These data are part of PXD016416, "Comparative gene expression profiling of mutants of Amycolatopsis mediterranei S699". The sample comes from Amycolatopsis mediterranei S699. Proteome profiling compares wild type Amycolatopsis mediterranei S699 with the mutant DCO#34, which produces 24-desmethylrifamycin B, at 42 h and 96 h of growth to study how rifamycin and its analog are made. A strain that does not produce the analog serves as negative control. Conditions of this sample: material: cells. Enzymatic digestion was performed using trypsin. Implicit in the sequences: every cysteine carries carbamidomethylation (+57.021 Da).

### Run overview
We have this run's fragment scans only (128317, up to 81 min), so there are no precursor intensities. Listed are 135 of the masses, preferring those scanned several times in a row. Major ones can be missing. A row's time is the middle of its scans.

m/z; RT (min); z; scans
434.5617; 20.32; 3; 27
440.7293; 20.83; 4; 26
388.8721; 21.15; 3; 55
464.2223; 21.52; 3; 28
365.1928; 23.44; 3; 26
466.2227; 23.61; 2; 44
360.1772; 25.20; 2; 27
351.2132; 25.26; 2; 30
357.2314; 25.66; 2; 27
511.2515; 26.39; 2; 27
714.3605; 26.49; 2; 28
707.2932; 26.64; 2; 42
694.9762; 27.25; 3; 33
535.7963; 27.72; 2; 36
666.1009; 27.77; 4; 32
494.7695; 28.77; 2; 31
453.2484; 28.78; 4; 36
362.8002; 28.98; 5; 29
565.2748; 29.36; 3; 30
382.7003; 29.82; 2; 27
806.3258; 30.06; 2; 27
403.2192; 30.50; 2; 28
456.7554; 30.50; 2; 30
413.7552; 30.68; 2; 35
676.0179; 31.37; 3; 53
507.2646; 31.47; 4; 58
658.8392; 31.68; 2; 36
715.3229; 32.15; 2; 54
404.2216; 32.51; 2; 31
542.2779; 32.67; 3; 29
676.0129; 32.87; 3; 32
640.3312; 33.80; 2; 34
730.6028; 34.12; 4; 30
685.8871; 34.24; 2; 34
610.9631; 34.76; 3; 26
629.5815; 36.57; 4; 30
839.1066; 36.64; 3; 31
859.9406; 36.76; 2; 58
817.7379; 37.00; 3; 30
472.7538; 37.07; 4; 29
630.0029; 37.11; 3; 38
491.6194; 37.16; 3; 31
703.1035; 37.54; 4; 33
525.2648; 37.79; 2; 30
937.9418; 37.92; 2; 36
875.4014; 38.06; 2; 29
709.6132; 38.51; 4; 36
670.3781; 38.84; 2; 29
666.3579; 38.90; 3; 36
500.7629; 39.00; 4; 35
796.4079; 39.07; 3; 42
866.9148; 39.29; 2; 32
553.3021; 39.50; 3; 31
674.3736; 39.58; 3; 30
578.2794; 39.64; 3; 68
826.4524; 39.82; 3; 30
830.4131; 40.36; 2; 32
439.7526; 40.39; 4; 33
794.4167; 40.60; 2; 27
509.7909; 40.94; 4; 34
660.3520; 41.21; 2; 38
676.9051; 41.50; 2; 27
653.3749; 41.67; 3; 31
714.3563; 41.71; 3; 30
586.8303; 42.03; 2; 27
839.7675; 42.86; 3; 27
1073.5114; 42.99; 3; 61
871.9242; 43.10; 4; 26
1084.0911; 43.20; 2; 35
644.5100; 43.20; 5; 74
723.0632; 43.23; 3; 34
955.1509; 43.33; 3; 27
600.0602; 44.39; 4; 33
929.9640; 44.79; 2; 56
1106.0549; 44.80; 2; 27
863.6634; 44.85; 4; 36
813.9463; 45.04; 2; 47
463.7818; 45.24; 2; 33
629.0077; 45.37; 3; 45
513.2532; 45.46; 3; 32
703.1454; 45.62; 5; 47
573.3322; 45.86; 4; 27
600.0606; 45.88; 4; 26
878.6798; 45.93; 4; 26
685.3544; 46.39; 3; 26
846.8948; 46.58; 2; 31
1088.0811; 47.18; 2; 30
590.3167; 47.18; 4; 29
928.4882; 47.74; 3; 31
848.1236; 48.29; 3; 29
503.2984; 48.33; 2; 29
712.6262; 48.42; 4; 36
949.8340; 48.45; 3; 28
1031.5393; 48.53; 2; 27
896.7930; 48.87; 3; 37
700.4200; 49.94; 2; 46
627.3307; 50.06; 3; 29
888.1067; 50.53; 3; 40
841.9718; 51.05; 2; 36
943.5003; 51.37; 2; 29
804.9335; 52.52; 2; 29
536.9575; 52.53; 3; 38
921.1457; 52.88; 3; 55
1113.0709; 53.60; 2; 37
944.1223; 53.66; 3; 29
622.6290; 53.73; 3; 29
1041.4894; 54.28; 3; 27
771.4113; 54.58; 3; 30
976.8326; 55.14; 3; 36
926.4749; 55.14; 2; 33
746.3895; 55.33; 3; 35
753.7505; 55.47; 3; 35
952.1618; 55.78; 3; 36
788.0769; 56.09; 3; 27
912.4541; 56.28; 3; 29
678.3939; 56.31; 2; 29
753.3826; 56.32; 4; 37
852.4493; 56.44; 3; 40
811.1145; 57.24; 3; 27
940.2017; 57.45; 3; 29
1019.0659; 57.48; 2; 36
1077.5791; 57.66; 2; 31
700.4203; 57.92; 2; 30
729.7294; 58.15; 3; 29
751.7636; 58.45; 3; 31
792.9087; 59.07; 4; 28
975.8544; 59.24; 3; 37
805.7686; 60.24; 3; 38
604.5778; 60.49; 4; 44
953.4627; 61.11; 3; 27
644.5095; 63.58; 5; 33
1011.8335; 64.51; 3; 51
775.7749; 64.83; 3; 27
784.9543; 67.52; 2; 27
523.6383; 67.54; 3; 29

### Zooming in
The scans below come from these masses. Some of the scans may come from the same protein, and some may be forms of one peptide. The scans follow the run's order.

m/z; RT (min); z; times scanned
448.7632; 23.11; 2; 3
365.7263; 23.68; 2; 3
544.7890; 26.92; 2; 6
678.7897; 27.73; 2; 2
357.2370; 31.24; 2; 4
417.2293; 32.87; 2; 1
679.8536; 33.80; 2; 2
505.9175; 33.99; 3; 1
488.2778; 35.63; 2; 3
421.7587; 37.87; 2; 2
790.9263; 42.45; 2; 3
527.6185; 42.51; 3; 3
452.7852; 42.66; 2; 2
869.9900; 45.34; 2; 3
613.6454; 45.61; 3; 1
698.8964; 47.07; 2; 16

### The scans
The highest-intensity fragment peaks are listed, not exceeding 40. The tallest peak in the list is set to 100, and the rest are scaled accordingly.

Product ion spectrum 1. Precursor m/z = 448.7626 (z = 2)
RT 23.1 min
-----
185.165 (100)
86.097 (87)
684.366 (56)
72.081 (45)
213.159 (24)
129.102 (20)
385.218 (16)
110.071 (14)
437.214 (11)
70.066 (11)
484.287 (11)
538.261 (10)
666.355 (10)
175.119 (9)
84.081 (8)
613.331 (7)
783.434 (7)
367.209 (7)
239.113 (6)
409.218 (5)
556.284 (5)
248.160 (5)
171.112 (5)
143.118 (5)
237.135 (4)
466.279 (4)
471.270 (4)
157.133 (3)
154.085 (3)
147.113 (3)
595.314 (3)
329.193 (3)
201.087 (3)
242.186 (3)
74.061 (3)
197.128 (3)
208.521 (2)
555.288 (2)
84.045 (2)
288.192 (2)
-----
Ranked matches:
  LVAEVHTK, 0.99
Protein: ABC transport system ATP-binding protein (RAM_13125, A0A9R0U826)
Marked peaks:
* 72.081 = immonium V
* 74.061 = immonium T
* 84.045 = immonium E-H2O
* 84.081 = immonium K-NH3
* 86.097 = immonium L/I
* 110.071 = immonium H
* 129.102 = y1-H2O
* 143.118 = int VA-CO
* 147.113 = y1
* 171.112 = int VA
* 185.165 = a2
* 201.087 = int AE
* 213.159 = b2
* 237.135 = int VH
* 239.113 = int HT
* 248.160 = y2
* 367.209 = y3-H2O
* 385.218 = y3
* 437.214 = int AEVH
* 466.279 = y4-H2O
* 484.287 = y4
* 595.314 = y5-H2O
* 613.331 = y5
* 666.355 = y6-H2O
* 684.366 = y6
* 783.434 = y7

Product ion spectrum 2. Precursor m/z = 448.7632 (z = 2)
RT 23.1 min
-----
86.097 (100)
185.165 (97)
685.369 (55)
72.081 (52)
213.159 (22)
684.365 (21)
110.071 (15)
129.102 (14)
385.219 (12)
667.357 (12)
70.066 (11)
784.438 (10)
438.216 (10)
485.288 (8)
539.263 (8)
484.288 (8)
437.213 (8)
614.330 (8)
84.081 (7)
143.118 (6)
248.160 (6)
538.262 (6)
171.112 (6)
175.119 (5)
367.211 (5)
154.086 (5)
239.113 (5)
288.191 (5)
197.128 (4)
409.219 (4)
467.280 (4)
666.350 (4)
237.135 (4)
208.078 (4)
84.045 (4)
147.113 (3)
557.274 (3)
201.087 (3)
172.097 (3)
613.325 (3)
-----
The same precursor as scan 1 and at about the same time. Recurring here: that scan's b2, y1, y2, y3, y4, y5 and y6.
Ranked matches:
  LVAEVHTK, 0.99
Protein: ABC transport system ATP-binding protein (RAM_13125, A0A9R0U826)
Marked peaks:
* 72.081 = immonium V
* 84.045 = immonium E-H2O
* 84.081 = immonium K-NH3
* 86.097 = immonium L/I
* 110.071 = immonium H
* 129.102 = y1-H2O
* 143.118 = int VA-CO
* 147.113 = y1
* 171.112 = int VA
* 185.165 = a2
* 201.087 = int AE
* 213.159 = b2
* 237.135 = int VH
* 239.113 = int HT
* 248.160 = y2
* 367.211 = y3-H2O
* 385.219 = y3
* 437.213 = int AEVH
* 484.288 = y4
* 613.325 = y5
* 666.350 = y6-H2O
* 684.365 = y6

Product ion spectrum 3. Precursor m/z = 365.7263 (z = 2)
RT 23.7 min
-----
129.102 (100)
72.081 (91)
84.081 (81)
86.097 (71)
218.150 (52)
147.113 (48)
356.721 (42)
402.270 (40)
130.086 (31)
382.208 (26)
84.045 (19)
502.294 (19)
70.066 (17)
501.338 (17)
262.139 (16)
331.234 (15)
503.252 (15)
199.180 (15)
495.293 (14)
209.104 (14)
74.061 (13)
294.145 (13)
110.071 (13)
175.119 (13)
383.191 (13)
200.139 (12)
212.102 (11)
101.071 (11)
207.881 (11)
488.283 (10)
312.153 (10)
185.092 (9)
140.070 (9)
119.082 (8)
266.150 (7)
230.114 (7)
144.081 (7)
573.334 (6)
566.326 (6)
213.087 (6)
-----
Ranked matches:
  QTVAIAK, 0.99
Protein: ABC transport system ATP-binding protein (RAM_13125, A0A9R0U826)
Marked peaks:
* 72.081 = immonium V
* 74.061 = immonium T
* 84.045 = immonium Q-NH3
* 84.081 = immonium K-NH3
* 86.097 = immonium L/I
* 101.071 = a1
* 129.102 = y1-H2O
* 130.086 = y1-NH3
* 147.113 = y1
* 200.139 = y2-H2O
* 212.102 = b2-H2O
* 213.087 = b2-NH3
* 218.150 = y2
* 230.114 = b2
* 312.153 = b3-NH3
* 331.234 = y3
* 356.721 = precursor-H2O^2+
* 382.208 = b4-H2O
* 383.191 = b4-NH3
* 402.270 = y4
* 495.293 = b5-H2O
* 501.338 = y5
* 566.326 = b6-H2O

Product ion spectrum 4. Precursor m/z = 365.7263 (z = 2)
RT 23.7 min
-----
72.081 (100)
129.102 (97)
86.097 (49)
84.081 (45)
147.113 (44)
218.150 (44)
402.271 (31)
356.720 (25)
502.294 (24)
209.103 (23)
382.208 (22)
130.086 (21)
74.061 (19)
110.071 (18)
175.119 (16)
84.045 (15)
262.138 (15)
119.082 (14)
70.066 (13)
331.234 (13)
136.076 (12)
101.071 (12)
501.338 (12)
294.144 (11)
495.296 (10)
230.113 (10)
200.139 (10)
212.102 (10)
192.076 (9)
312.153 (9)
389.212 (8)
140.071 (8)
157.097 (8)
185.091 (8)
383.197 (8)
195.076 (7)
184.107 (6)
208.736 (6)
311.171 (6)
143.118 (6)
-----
The same precursor as scan 3 and at about the same time. Recurring here: that scan's b2, y1, y2, y3, y4 and y5.
Ranked matches:
  QTVAIAK, 0.99
Protein: ABC transport system ATP-binding protein (RAM_13125, A0A9R0U826)
Marked peaks:
* 72.081 = immonium V
* 74.061 = immonium T
* 84.045 = immonium Q-NH3
* 84.081 = immonium K-NH3
* 86.097 = immonium L/I
* 101.071 = a1
* 129.102 = y1-H2O
* 130.086 = y1-NH3
* 147.113 = y1
* 200.139 = y2-H2O
* 212.102 = b2-H2O
* 218.150 = y2
* 230.113 = b2
* 311.171 = b3-H2O
* 312.153 = b3-NH3
* 331.234 = y3
* 356.720 = precursor-H2O^2+
* 382.208 = b4-H2O
* 402.271 = y4
* 495.296 = b5-H2O
* 501.338 = y5

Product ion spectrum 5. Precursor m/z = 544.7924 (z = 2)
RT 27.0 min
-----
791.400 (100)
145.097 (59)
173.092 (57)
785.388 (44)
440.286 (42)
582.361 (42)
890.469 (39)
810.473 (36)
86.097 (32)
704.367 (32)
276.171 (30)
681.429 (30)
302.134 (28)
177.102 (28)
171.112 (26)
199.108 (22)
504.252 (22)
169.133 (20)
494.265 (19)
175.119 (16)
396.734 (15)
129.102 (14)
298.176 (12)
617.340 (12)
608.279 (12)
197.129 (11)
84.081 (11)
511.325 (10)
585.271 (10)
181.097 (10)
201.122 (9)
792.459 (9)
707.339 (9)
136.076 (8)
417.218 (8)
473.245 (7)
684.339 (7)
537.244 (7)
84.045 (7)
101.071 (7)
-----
Ranked matches:
  TPVSSLSGGQR, 0.90
Protein: ABC transport system ATP-binding protein (RAM_13125, A0A9R0U826)
Marked peaks:
* 84.045 = immonium Q-NH3
* 86.097 = immonium L/I
* 101.071 = immonium Q
* 171.112 = a2
* 175.119 = y1
* 181.097 = b2-H2O
* 199.108 = b2
* 298.176 = b3
* 417.218 = y4
* 494.265 = y10^2+
* 504.252 = y5
* 617.340 = y6
* 704.367 = y7
* 791.400 = y8
* 890.469 = y9

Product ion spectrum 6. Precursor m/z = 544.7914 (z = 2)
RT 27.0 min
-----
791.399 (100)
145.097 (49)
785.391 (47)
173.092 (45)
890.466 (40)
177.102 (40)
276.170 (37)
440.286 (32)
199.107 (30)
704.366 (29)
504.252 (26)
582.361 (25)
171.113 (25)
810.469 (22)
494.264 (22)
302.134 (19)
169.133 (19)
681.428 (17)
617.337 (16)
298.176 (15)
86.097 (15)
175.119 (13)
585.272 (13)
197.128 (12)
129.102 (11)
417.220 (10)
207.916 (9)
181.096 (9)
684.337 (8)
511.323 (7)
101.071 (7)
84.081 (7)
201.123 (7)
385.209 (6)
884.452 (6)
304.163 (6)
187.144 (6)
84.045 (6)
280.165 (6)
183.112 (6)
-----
The same precursor as scan 5 and at about the same time. The peaks in common include that scan's y1, y4, y5, y6, y7, y8, y9 and y10^2+.
Ranked matches:
  TPVSSLSGGQR, 0.99
Protein: ABC transport system ATP-binding protein (RAM_13125, A0A9R0U826)
Marked peaks:
* 84.045 = immonium Q-NH3
* 86.097 = immonium L/I
* 101.071 = immonium Q
* 169.133 = int PV-CO
* 171.113 = a2
* 175.119 = y1
* 181.096 = b2-H2O
* 183.112 = int SL-H2O
* 197.128 = int PV
* 199.107 = b2
* 201.123 = int SL
* 280.165 = b3-H2O
* 298.176 = b3
* 385.209 = b4
* 417.220 = y4
* 494.264 = y10^2+
* 504.252 = y5
* 617.337 = y6
* 704.366 = y7
* 791.399 = y8
* 890.466 = y9

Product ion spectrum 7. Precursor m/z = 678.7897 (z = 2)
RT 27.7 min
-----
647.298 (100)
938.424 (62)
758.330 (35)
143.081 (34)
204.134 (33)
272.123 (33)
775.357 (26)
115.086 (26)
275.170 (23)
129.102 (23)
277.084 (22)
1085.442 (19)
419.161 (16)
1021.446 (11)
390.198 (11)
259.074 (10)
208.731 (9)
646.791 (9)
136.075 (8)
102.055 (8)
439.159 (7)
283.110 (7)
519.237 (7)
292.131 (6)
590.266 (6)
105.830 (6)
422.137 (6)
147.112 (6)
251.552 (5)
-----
Ranked matches:
  AAEM[Oxidation]YQGAEDAGK, 0.99
Protein: ESX-1 secretion-associated protein (RAM_21085, A0A9R0NXZ9)
Marked peaks:
* 102.055 = immonium E
* 115.086 = a2
* 129.102 = y1-H2O
* 136.075 = immonium Y
* 143.081 = b2
* 147.112 = y1
* 204.134 = y2
* 259.074 = int EM[Oxidation]-H2O
* 272.123 = b3
* 275.170 = y3
* 277.084 = int EM[Oxidation]
* 292.131 = int YQ
* 390.198 = y4
* 419.161 = b4
* 519.237 = y5
* 646.791 = precursor-CH4SO^2+
* 647.298 = y7
* 758.330 = y8-NH3
* 775.357 = y8
* 938.424 = y9
* 1085.442 = y10

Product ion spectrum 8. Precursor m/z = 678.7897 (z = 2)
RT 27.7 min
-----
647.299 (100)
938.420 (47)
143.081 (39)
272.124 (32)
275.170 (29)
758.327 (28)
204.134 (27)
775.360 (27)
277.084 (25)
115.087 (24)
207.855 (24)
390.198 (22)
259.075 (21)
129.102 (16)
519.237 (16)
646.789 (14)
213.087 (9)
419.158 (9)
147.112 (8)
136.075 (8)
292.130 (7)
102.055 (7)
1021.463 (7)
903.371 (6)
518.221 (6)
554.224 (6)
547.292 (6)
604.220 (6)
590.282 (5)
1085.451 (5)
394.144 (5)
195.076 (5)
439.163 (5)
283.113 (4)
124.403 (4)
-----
Same precursor as scan 7 and at about the same time. Recurring here: scan 7's y2, y3, y4, y5, y7, y8, y9 and y10.
Ranked matches:
  AAEM[Oxidation]YQGAEDAGK, 0.99
Protein: ESX-1 secretion-associated protein (RAM_21085, A0A9R0NXZ9)
Marked peaks:
* 102.055 = immonium E
* 115.087 = a2
* 129.102 = y1-H2O
* 136.075 = immonium Y
* 143.081 = b2
* 147.112 = y1
* 204.134 = y2
* 259.075 = int EM[Oxidation]-H2O
* 272.124 = b3
* 275.170 = y3
* 277.084 = int EM[Oxidation]
* 292.130 = int YQ
* 390.198 = y4
* 419.158 = b4
* 439.163 = int M[Oxidation]YQ
* 518.221 = b5-CH4SO
* 519.237 = y5
* 590.282 = y6
* 646.789 = precursor-CH4SO^2+
* 647.299 = y7
* 758.327 = y8-NH3
* 775.360 = y8
* 938.420 = y9
* 1021.463 = y10-CH4SO
* 1085.451 = y10

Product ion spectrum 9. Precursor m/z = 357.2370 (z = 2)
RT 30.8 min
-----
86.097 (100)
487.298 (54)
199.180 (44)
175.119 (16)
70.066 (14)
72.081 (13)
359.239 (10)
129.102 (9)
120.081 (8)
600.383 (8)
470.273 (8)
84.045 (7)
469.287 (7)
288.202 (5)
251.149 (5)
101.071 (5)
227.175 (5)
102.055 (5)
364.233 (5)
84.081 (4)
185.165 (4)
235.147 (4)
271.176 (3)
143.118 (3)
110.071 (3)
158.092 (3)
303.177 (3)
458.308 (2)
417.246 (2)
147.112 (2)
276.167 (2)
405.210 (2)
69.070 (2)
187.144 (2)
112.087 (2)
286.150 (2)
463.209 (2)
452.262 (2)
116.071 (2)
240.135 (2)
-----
Ranked matches: no peptide assigned

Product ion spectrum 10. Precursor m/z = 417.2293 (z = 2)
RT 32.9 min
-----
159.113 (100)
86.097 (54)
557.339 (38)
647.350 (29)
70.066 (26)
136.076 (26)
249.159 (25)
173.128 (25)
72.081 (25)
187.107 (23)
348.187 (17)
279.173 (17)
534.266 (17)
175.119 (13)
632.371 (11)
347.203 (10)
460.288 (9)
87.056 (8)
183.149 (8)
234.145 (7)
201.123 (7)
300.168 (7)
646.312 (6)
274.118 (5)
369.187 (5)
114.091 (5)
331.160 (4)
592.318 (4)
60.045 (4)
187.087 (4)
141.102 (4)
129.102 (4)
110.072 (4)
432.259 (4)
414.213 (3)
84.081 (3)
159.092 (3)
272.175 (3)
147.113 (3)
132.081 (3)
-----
Ranked matches:
  SVLWNSK, 0.99
Protein: ABC transport system ATP-binding protein (RAM_13125, A0A9R0U826)
Marked peaks:
* 60.045 = a1
* 72.081 = immonium V
* 84.081 = immonium K-NH3
* 86.097 = immonium L/I
* 87.056 = immonium N
* 129.102 = y1-H2O
* 147.113 = y1
* 159.092 = immonium W
* 159.113 = a2
* 187.107 = b2
* 234.145 = y2
* 272.175 = int LW-CO
* 300.168 = int LW
* 331.160 = y3-NH3
* 348.187 = y3
* 414.213 = int LWN
* 534.266 = y4
* 647.350 = y5

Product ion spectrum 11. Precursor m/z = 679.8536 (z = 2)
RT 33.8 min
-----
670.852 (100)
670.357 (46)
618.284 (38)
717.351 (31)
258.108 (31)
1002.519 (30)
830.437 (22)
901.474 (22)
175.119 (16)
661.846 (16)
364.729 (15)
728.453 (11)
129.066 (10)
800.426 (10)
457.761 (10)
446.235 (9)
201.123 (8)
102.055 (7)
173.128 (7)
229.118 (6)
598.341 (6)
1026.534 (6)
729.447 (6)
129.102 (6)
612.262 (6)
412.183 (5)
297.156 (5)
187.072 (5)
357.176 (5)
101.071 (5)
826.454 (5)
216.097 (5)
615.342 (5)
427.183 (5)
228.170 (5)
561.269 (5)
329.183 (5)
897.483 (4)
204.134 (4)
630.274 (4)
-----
Ranked matches:
  AGEVTALVGDNGAGK, 0.90
Protein: ABC transport system ATP-binding protein (RAM_13125, A0A9R0U826)
Marked peaks:
* 101.071 = a2
* 102.055 = immonium E
* 129.066 = b2
* 129.102 = y1-H2O
* 173.128 = int VT-CO
* 187.072 = int GE
* 201.123 = int VT
* 204.134 = y2
* 229.118 = int EV
* 258.108 = b3
* 329.183 = a4
* 357.176 = b4
* 446.235 = y5
* 618.284 = y7
* 717.351 = y8
* 830.437 = y9
* 901.474 = y10
* 1002.519 = y11

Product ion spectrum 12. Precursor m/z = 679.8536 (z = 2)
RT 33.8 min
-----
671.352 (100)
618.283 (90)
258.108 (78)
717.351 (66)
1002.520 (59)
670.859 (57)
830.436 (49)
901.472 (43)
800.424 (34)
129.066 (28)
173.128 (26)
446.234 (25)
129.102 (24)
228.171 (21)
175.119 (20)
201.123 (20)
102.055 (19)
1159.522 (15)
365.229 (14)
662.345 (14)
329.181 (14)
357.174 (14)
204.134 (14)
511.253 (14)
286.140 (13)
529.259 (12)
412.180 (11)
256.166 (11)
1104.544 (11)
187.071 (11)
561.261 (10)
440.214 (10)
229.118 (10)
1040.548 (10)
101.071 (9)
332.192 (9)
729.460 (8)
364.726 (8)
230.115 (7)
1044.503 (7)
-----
The same precursor as scan 11 and at about the same time. The peaks in common include that scan's b4, y2, y5, y7, y8, y9, y10 and y11.
Ranked matches:
  AGEVTALVGDNGAGK, 0.90
Protein: ABC transport system ATP-binding protein (RAM_13125, A0A9R0U826)
Marked peaks:
* 101.071 = a2
* 102.055 = immonium E
* 129.066 = b2
* 129.102 = y1-H2O
* 173.128 = int VT-CO
* 187.071 = int GE
* 201.123 = int VT
* 204.134 = y2
* 229.118 = int EV
* 230.115 = a3
* 258.108 = b3
* 286.140 = int GEV
* 329.181 = a4
* 332.192 = y4
* 357.174 = b4
* 440.214 = b5-H2O
* 446.234 = y5
* 511.253 = b6-H2O
* 529.259 = b6
* 561.261 = y6
* 618.283 = y7
* 717.351 = y8
* 830.436 = y9
* 901.472 = y10
* 1002.520 = y11

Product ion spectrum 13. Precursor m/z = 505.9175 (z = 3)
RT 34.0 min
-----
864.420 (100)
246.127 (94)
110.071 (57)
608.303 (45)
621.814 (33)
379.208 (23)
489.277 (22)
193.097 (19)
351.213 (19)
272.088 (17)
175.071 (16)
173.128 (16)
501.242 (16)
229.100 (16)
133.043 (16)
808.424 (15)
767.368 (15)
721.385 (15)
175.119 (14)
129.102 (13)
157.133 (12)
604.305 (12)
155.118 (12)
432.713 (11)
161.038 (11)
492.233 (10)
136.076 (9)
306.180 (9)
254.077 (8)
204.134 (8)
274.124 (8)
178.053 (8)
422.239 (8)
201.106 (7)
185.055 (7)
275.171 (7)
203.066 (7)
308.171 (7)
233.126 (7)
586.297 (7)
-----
Ranked matches:
  CIAGIHPYDSGAVR, 0.99
Protein: ABC transport system ATP-binding protein (RAM_13125, A0A9R0U826)
Marked peaks:
* 110.071 = immonium H
* 133.043 = a1
* 136.076 = immonium Y
* 175.119 = y1
* 246.127 = a2
* 274.124 = b2
* 308.171 = int GIH
* 379.208 = int AGIH
* 432.713 = y8^2+
* 489.277 = y5
* 492.233 = y9-H2O^2+
* 501.242 = y9^2+
* 586.297 = y11^2+
* 604.305 = y6
* 621.814 = y12^2+
* 767.368 = y7
* 864.420 = y8
Apparently also in the isolation window: DSSLGEFAGK, 2+, precursor 505.74. Ions: b2 203.066, y2 204.134, y3 275.171, y4 422.239, y6 608.303, y7 721.385, y8 808.424

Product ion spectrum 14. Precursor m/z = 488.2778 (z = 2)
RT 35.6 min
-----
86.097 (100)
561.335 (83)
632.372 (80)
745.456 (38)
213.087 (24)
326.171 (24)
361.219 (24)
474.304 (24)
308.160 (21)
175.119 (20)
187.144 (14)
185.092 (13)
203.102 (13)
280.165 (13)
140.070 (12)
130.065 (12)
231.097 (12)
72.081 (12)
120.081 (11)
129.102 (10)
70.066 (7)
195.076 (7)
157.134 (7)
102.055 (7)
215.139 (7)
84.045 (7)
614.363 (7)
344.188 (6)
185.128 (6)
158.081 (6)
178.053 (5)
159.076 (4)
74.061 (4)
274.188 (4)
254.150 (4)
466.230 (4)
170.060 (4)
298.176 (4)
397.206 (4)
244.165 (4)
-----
Ranked matches:
  ETLASLSVR, 0.99
Protein: ABC transport system ATP-binding protein (RAM_13125, A0A9R0U826)
Marked peaks:
* 72.081 = immonium V
* 74.061 = immonium T
* 84.045 = immonium E-H2O
* 86.097 = immonium L/I
* 102.055 = a1
* 157.134 = int LA-CO
* 159.076 = int AS
* 175.119 = y1
* 185.128 = int LA
* 187.144 = int TL-CO
* 203.102 = a2
* 213.087 = b2-H2O
* 215.139 = int TL
* 231.097 = b2
* 274.188 = y2
* 326.171 = b3-H2O
* 361.219 = y3
* 397.206 = b4-H2O
* 474.304 = y4
* 561.335 = y5
* 614.363 = y6-H2O
* 632.372 = y6
* 745.456 = y7

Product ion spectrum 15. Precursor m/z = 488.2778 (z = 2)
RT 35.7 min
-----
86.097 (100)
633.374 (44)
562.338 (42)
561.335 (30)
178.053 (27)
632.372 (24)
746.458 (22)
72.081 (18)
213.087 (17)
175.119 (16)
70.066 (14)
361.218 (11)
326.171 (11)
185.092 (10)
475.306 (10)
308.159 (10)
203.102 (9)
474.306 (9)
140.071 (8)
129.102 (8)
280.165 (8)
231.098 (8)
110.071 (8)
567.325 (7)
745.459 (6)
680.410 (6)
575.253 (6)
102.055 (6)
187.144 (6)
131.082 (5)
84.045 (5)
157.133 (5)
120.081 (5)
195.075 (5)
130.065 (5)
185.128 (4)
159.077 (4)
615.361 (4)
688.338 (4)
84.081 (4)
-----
Same precursor as scan 14 and at about the same time. Shared peaks include that scan's b2, y1, y3, y4, y5, y6 and y7.
Ranked matches:
  ETLASLSVR, 0.99
Protein: ABC transport system ATP-binding protein (RAM_13125, A0A9R0U826)
Marked peaks:
* 72.081 = immonium V
* 84.045 = immonium E-H2O
* 86.097 = immonium L/I
* 102.055 = a1
* 131.082 = int AS-CO
* 157.133 = int LA-CO
* 159.077 = int AS
* 175.119 = y1
* 185.128 = int LA
* 203.102 = a2
* 213.087 = b2-H2O
* 231.098 = b2
* 326.171 = b3-H2O
* 361.218 = y3
* 474.306 = y4
* 561.335 = y5
* 632.372 = y6
* 745.459 = y7

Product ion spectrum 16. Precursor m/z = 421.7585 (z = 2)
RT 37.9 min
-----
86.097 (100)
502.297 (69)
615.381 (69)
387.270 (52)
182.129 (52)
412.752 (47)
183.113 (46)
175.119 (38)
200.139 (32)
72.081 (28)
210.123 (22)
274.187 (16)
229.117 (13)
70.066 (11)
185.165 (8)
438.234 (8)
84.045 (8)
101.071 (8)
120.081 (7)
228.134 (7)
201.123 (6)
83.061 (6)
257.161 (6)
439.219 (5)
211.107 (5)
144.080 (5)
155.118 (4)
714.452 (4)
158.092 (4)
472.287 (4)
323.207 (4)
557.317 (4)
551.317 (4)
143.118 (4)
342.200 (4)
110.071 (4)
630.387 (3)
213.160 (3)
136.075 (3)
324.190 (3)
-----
Ranked matches:
  QVLDLVR, 0.99
Protein: ABC transport system ATP-binding protein (RAM_13125, A0A9R0U826)
Marked peaks:
* 72.081 = immonium V
* 84.045 = immonium Q-NH3
* 86.097 = immonium L/I
* 101.071 = a1
* 158.092 = y1-NH3
* 175.119 = y1
* 185.165 = int VL-CO
* 200.139 = a2
* 201.123 = int LD-CO
* 210.123 = b2-H2O
* 211.107 = b2-NH3
* 213.160 = int VL
* 228.134 = b2
* 229.117 = int LD
* 257.161 = y2-NH3
* 274.187 = y2
* 323.207 = b3-H2O
* 324.190 = b3-NH3
* 342.200 = int LDL
* 387.270 = y3
* 412.752 = precursor-H2O^2+
* 438.234 = b4-H2O
* 439.219 = b4-NH3
* 502.297 = y4
* 551.317 = b5-H2O
* 615.381 = y5
* 714.452 = y6

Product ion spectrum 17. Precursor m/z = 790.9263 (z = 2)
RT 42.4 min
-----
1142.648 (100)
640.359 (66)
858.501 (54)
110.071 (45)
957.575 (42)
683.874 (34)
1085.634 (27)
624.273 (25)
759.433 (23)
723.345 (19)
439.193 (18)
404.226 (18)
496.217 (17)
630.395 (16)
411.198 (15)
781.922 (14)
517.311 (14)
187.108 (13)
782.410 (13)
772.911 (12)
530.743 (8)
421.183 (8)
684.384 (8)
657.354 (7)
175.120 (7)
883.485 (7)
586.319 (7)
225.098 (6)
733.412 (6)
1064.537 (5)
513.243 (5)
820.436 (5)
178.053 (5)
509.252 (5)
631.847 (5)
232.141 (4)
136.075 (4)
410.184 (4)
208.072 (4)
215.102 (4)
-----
Ranked matches:
  DVSHGQVVELITAGR, 0.99
Protein: ABC transport system ATP-binding protein (RAM_13125, A0A9R0U826)
Marked peaks:
* 110.071 = immonium H
* 175.120 = y1
* 187.108 = a2
* 215.102 = b2
* 225.098 = int SH
* 232.141 = y2
* 404.226 = y4
* 411.198 = a4
* 421.183 = b4-H2O
* 439.193 = b4
* 496.217 = b5
* 517.311 = y5
* 624.273 = b6
* 630.395 = y6
* 631.847 = y12-NH3^2+
* 640.359 = y12^2+
* 683.874 = y13^2+
* 723.345 = b7
* 733.412 = y14^2+
* 759.433 = y7
* 781.922 = precursor-H2O^2+
* 782.410 = precursor-NH3^2+
* 858.501 = y8
* 957.575 = y9
* 1064.537 = b10
* 1085.634 = y10
* 1142.648 = y11

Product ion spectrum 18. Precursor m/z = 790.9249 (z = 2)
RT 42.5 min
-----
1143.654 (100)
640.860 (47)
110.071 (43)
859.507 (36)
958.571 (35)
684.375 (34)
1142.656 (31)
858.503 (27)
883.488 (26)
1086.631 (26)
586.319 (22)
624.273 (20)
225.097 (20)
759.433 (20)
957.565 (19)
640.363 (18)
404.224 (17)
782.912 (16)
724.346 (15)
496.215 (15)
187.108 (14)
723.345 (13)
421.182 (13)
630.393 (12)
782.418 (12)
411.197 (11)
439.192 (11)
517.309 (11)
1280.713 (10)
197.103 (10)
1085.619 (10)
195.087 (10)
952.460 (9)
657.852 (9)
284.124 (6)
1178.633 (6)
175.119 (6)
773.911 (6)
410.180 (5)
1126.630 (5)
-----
The same precursor as scan 17 and at about the same time. The peaks in common include scan 17's y5, y6, y7, y8, y9, y10, y11 and y12^2+.
Ranked matches:
  DVSHGQVVELITAGR, 0.99
Protein: ABC transport system ATP-binding protein (RAM_13125, A0A9R0U826)
Marked peaks:
* 110.071 = immonium H
* 175.119 = y1
* 187.108 = a2
* 195.087 = int HG
* 197.103 = int SH-CO
* 225.097 = int SH
* 284.124 = b3-H2O
* 404.224 = y4
* 410.180 = int SHGQ
* 411.197 = a4
* 421.182 = b4-H2O
* 439.192 = b4
* 496.215 = b5
* 517.309 = y5
* 624.273 = b6
* 630.393 = y6
* 640.363 = y12^2+
* 723.345 = b7
* 759.433 = y7
* 782.418 = precursor-NH3^2+
* 858.503 = y8
* 957.565 = y9
* 1085.619 = y10
* 1142.656 = y11

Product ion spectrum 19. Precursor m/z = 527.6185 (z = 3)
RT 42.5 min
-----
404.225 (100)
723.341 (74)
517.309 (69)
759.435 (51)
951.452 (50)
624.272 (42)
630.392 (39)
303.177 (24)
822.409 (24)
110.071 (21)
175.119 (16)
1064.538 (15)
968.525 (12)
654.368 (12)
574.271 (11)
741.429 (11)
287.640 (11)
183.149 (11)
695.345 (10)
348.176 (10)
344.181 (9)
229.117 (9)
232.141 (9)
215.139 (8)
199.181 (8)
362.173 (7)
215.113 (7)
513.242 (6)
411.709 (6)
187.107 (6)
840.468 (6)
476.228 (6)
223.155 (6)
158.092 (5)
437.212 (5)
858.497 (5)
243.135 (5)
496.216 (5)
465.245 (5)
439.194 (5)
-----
The same neutral mass as scan 18, in a different charge state and at about the same time. Recurring here: that scan's b6, b7, y1, y4, y5, y6, y7 and y8.
Ranked matches:
  DVSHGQVVELITAGR, 0.99
Protein: ABC transport system ATP-binding protein (RAM_13125, A0A9R0U826)
Marked peaks:
* 110.071 = immonium H
* 158.092 = y1-NH3
* 175.119 = y1
* 187.107 = a2
* 215.113 = y2-NH3
* 215.139 = int IT
* 229.117 = int VE
* 232.141 = y2
* 243.135 = int EL
* 303.177 = y3
* 362.173 = b7^2+
* 404.225 = y4
* 411.709 = b8^2+
* 439.194 = b4
* 476.228 = b9^2+
* 496.216 = b5
* 517.309 = y5
* 624.272 = b6
* 630.392 = y6
* 695.345 = a7
* 723.341 = b7
* 741.429 = y7-H2O
* 759.435 = y7
* 822.409 = b8
* 858.497 = y8
* 951.452 = b9
* 1064.538 = b10
Apparently also in the isolation window: HIDAHLLEPIGASVGAHTIR, 4+, precursor 527.54. Ions: b4 437.212, b5 574.271, y6 654.368, y8 840.468, y10 968.525

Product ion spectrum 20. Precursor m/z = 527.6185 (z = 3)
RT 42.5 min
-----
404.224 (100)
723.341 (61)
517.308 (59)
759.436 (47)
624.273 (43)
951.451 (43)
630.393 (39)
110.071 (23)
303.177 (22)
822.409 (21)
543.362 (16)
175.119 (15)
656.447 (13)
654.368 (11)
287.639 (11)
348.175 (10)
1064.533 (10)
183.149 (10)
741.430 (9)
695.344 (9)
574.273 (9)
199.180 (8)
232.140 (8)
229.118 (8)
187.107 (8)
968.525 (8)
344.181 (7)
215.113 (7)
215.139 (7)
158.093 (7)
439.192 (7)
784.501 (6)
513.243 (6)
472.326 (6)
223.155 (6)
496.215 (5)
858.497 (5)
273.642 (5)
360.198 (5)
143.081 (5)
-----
The same precursor as scan 19 and at about the same time. Recurring here: scan 19's y1, y2, y3, y4, y5, y6, y7 and y8.
Ranked matches:
  DVSHGQVVELITAGR, 0.99
Protein: ABC transport system ATP-binding protein (RAM_13125, A0A9R0U826)
Marked peaks:
* 110.071 = immonium H
* 158.093 = y1-NH3
* 175.119 = y1
* 187.107 = a2
* 215.113 = y2-NH3
* 215.139 = int IT
* 229.118 = int VE
* 232.140 = y2
* 303.177 = y3
* 404.224 = y4
* 439.192 = b4
* 496.215 = b5
* 517.308 = y5
* 624.273 = b6
* 630.393 = y6
* 695.344 = a7
* 723.341 = b7
* 741.430 = y7-H2O
* 759.436 = y7
* 822.409 = b8
* 858.497 = y8
* 951.451 = b9
* 1064.533 = b10
Apparently also in the isolation window: AAEQLAAILR, 2+, precursor 528.31. Ions: b2 143.081, y4 472.326, y5 543.362, y6 656.447, y7 784.501

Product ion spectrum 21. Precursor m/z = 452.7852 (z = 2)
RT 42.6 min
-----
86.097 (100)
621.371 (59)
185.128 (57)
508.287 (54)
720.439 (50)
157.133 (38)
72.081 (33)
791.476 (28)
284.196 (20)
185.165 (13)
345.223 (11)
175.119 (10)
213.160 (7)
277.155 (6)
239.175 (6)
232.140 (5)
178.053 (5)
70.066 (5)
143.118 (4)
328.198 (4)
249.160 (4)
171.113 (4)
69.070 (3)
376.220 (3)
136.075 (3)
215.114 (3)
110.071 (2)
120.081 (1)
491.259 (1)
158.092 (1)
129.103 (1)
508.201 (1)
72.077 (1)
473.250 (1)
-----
Ranked matches:
  IAVLYLGR, 0.99
Protein: ABC transport system ATP-binding protein (RAM_13125, A0A9R0U826)
Marked peaks:
* 72.081 = immonium V
* 86.097 = immonium L/I
* 136.075 = immonium Y
* 143.118 = int AV-CO
* 157.133 = a2
* 158.092 = y1-NH3
* 171.113 = int AV
* 175.119 = y1
* 185.128 = b2
* 185.165 = int VL-CO
* 213.160 = int VL
* 215.114 = y2-NH3
* 232.140 = y2
* 249.160 = int LY-CO
* 277.155 = int LY
* 284.196 = b3
* 328.198 = y3-NH3
* 345.223 = y3
* 376.220 = int VLY
* 491.259 = y4-NH3
* 508.287 = y4
* 621.371 = y5
* 720.439 = y6
* 791.476 = y7

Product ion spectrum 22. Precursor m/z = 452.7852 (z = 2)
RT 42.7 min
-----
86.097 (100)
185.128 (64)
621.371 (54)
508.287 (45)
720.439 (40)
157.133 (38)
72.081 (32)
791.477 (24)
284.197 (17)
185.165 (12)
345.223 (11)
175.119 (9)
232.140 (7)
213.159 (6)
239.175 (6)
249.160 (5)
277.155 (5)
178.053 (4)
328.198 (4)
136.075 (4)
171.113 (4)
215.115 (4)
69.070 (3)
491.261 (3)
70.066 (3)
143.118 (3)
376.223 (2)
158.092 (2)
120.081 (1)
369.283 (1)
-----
Same precursor as scan 21 and at about the same time. The peaks in common include scan 21's b3, y1, y2, y3, y4, y5, y6 and y7.
Ranked matches:
  IAVLYLGR, 0.99
Protein: ABC transport system ATP-binding protein (RAM_13125, A0A9R0U826)
Marked peaks:
* 72.081 = immonium V
* 86.097 = immonium L/I
* 136.075 = immonium Y
* 143.118 = int AV-CO
* 157.133 = a2
* 158.092 = y1-NH3
* 171.113 = int AV
* 175.119 = y1
* 185.128 = b2
* 185.165 = int VL-CO
* 213.159 = int VL
* 215.115 = y2-NH3
* 232.140 = y2
* 249.160 = int LY-CO
* 277.155 = int LY
* 284.197 = b3
* 328.198 = y3-NH3
* 345.223 = y3
* 376.223 = int VLY
* 491.261 = y4-NH3
* 508.287 = y4
* 621.371 = y5
* 720.439 = y6
* 791.477 = y7

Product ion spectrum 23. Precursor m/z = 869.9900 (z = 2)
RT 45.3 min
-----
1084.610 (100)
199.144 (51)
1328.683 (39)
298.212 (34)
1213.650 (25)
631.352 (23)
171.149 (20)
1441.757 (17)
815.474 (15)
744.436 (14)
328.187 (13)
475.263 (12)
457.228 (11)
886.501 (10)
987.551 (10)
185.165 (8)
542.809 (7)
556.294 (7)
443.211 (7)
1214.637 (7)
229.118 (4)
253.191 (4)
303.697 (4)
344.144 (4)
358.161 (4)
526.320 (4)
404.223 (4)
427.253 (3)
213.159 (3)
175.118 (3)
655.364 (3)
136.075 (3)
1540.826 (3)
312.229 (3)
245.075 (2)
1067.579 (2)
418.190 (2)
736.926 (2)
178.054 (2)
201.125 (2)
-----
Ranked matches:
  VVVLDEPTAALGVAQTR, 0.99
Protein: ABC transport system ATP-binding protein (RAM_13125, A0A9R0U826)
Marked peaks:
* 171.149 = a2
* 175.118 = y1
* 185.165 = int VL-CO
* 199.144 = b2
* 201.125 = int LD-CO
* 213.159 = int VL
* 229.118 = int LD
* 245.075 = int DE
* 298.212 = b3
* 312.229 = int VVL
* 328.187 = int VLD
* 358.161 = int LDE
* 404.223 = y3
* 427.253 = int VVLD
* 457.228 = int VLDE
* 475.263 = y4
* 526.320 = b5
* 542.809 = y11^2+
* 631.352 = y6
* 655.364 = b6
* 744.436 = y7
* 815.474 = y8
* 886.501 = y9
* 987.551 = y10
* 1067.579 = y11-NH3
* 1084.610 = y11
* 1213.650 = y12
* 1328.683 = y13
* 1441.757 = y14
* 1540.826 = y15

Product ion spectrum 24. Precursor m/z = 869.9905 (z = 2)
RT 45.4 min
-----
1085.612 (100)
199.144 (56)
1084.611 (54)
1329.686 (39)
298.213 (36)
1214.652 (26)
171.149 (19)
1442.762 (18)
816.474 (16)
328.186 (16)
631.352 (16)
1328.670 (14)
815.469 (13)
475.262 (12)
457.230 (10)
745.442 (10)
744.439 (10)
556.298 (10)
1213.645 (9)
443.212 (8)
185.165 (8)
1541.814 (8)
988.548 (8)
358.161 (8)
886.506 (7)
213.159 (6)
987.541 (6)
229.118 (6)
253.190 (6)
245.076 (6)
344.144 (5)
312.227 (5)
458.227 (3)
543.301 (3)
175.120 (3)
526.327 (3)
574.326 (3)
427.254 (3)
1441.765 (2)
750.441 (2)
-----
The same precursor as scan 23 and at about the same time. Recurring here: scan 23's y7, y8, y9, y10, y11, y12, y13 and y14.
Ranked matches:
  VVVLDEPTAALGVAQTR, 0.99
Protein: ABC transport system ATP-binding protein (RAM_13125, A0A9R0U826)
Marked peaks:
* 171.149 = a2
* 175.120 = y1
* 185.165 = int VL-CO
* 199.144 = b2
* 213.159 = int VL
* 229.118 = int LD
* 245.076 = int DE
* 298.213 = b3
* 312.227 = int VVL
* 328.186 = int VLD
* 358.161 = int LDE
* 427.254 = int VVLD
* 457.230 = int VLDE
* 458.227 = y4-NH3
* 475.262 = y4
* 526.327 = b5
* 574.326 = y5
* 631.352 = y6
* 744.439 = y7
* 815.469 = y8
* 886.506 = y9
* 987.541 = y10
* 988.548 = y10 isotope
* 1084.611 = y11
* 1213.645 = y12
* 1328.670 = y13
* 1441.765 = y14

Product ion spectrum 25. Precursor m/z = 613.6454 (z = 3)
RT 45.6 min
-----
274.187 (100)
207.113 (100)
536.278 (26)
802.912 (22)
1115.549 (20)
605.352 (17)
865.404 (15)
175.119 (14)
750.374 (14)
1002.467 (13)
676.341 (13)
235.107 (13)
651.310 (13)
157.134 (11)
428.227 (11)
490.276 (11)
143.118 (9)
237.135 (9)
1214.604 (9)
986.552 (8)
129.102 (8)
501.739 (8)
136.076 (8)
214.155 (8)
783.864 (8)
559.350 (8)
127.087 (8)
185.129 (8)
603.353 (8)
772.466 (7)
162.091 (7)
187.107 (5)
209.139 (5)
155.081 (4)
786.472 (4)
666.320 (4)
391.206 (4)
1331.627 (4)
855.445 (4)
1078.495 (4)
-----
Ranked matches:
  SFGPVHVLHDVDFDVR, 0.99
Protein: ABC transport system ATP-binding protein (RAM_13125, A0A9R0U826)
Marked peaks:
* 127.087 = int GP-CO
* 155.081 = int GP
* 175.119 = y1
* 207.113 = a2
* 209.139 = int VH-CO
* 235.107 = b2
* 237.135 = int VH
* 274.187 = y2
* 391.206 = int GPVH
* 501.739 = y8^2+
* 536.278 = y4
* 651.310 = y5
* 676.341 = y11^2+
* 750.374 = y6
* 802.912 = y14^2+
* 865.404 = y7
* 1002.467 = y8
* 1115.549 = y9
* 1214.604 = y10

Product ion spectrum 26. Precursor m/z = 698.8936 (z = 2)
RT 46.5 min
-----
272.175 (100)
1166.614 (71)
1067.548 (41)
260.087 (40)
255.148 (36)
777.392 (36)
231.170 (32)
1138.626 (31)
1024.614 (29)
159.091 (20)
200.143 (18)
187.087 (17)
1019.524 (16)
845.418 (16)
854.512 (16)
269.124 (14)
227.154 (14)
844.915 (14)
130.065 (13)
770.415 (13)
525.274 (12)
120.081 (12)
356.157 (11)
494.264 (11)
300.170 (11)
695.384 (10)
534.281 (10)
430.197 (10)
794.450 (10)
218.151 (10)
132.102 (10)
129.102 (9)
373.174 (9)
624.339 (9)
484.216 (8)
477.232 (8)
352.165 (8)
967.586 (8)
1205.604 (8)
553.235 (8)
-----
Ranked matches:
  SGDLGLARPEAVVL, 0.99
Protein: ABC transport system ATP-binding protein (RAM_13125, A0A9R0U826)
Marked peaks:
* 132.102 = y1
* 231.170 = y2
* 260.087 = b3
* 373.174 = b4
* 430.197 = b5
* 534.281 = b11^2+
* 624.339 = b13-H2O^2+
* 770.415 = b8
* 854.512 = y8
* 967.586 = y9
* 1024.614 = y10
* 1067.548 = b11
* 1138.626 = a12
* 1166.614 = b12

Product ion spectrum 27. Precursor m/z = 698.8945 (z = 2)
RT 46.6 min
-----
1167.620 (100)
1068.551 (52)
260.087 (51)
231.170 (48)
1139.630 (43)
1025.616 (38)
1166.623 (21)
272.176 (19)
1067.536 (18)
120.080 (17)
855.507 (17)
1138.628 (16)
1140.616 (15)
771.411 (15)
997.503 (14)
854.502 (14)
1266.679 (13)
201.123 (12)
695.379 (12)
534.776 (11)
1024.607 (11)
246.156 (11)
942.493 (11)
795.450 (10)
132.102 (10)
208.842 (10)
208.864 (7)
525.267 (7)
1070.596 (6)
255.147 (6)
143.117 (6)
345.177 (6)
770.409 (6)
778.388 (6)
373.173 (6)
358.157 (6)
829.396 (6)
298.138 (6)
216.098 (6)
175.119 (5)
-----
Same precursor as scan 26 and at about the same time. Shared peaks include scan 26's b4, b8, b11, b12, y1, y2, y8 and y10.
Ranked matches:
  SGDLGLARPEAVVL, 0.99
Protein: ABC transport system ATP-binding protein (RAM_13125, A0A9R0U826)
Marked peaks:
* 132.102 = y1
* 231.170 = y2
* 260.087 = b3
* 298.138 = int PEA
* 345.177 = a4
* 373.173 = b4
* 525.267 = b6-H2O
* 770.409 = b8
* 854.502 = y8
* 1024.607 = y10
* 1067.536 = b11
* 1166.623 = b12

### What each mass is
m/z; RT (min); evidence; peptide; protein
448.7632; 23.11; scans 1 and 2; LVAEVHTK; ABC transport system ATP-binding protein (A0A9R0U826)
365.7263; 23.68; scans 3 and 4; QTVAIAK; ABC transport system ATP-binding protein (A0A9R0U826)
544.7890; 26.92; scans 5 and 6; TPVSSLSGGQR; ABC transport system ATP-binding protein (A0A9R0U826)
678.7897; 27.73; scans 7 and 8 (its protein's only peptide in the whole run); AAEM[Oxidation]YQGAEDAGK; ESX-1 secretion-associated protein (A0A9R0NXZ9) (rests on one peptide)
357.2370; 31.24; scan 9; unknown; -
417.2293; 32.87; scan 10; SVLWNSK; ABC transport system ATP-binding protein (A0A9R0U826)
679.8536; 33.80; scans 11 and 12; AGEVTALVGDNGAGK; ABC transport system ATP-binding protein (A0A9R0U826)
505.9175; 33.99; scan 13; CIAGIHPYDSGAVR; ABC transport system ATP-binding protein (A0A9R0U826)
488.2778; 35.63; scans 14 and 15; ETLASLSVR; ABC transport system ATP-binding protein (A0A9R0U826)
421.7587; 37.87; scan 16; QVLDLVR; ABC transport system ATP-binding protein (A0A9R0U826)
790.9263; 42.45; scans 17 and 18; DVSHGQVVELITAGR; ABC transport system ATP-binding protein (A0A9R0U826)
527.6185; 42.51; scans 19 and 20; DVSHGQVVELITAGR; ABC transport system ATP-binding protein (A0A9R0U826)
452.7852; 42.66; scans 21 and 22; IAVLYLGR; ABC transport system ATP-binding protein (A0A9R0U826)
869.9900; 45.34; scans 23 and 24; VVVLDEPTAALGVAQTR; ABC transport system ATP-binding protein (A0A9R0U826)
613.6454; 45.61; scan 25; SFGPVHVLHDVDFDVR; ABC transport system ATP-binding protein (A0A9R0U826)
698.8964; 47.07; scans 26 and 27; SGDLGLARPEAVVL; ABC transport system ATP-binding protein (A0A9R0U826)

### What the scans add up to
- Scans 1, 2, 3, 4, 5, 6, 10, 11, 12, 13, 14, 15, 16, 17, 18, 19, 20, 21, 22, 23, 24, 25, 26 and 27: 13 peptides of ABC transport system ATP-binding protein (RAM_13125, A0A9R0U826). These scans cover residues 14-44, 50-63, 124-132, 139-187 and 213-257 of its 257 residues.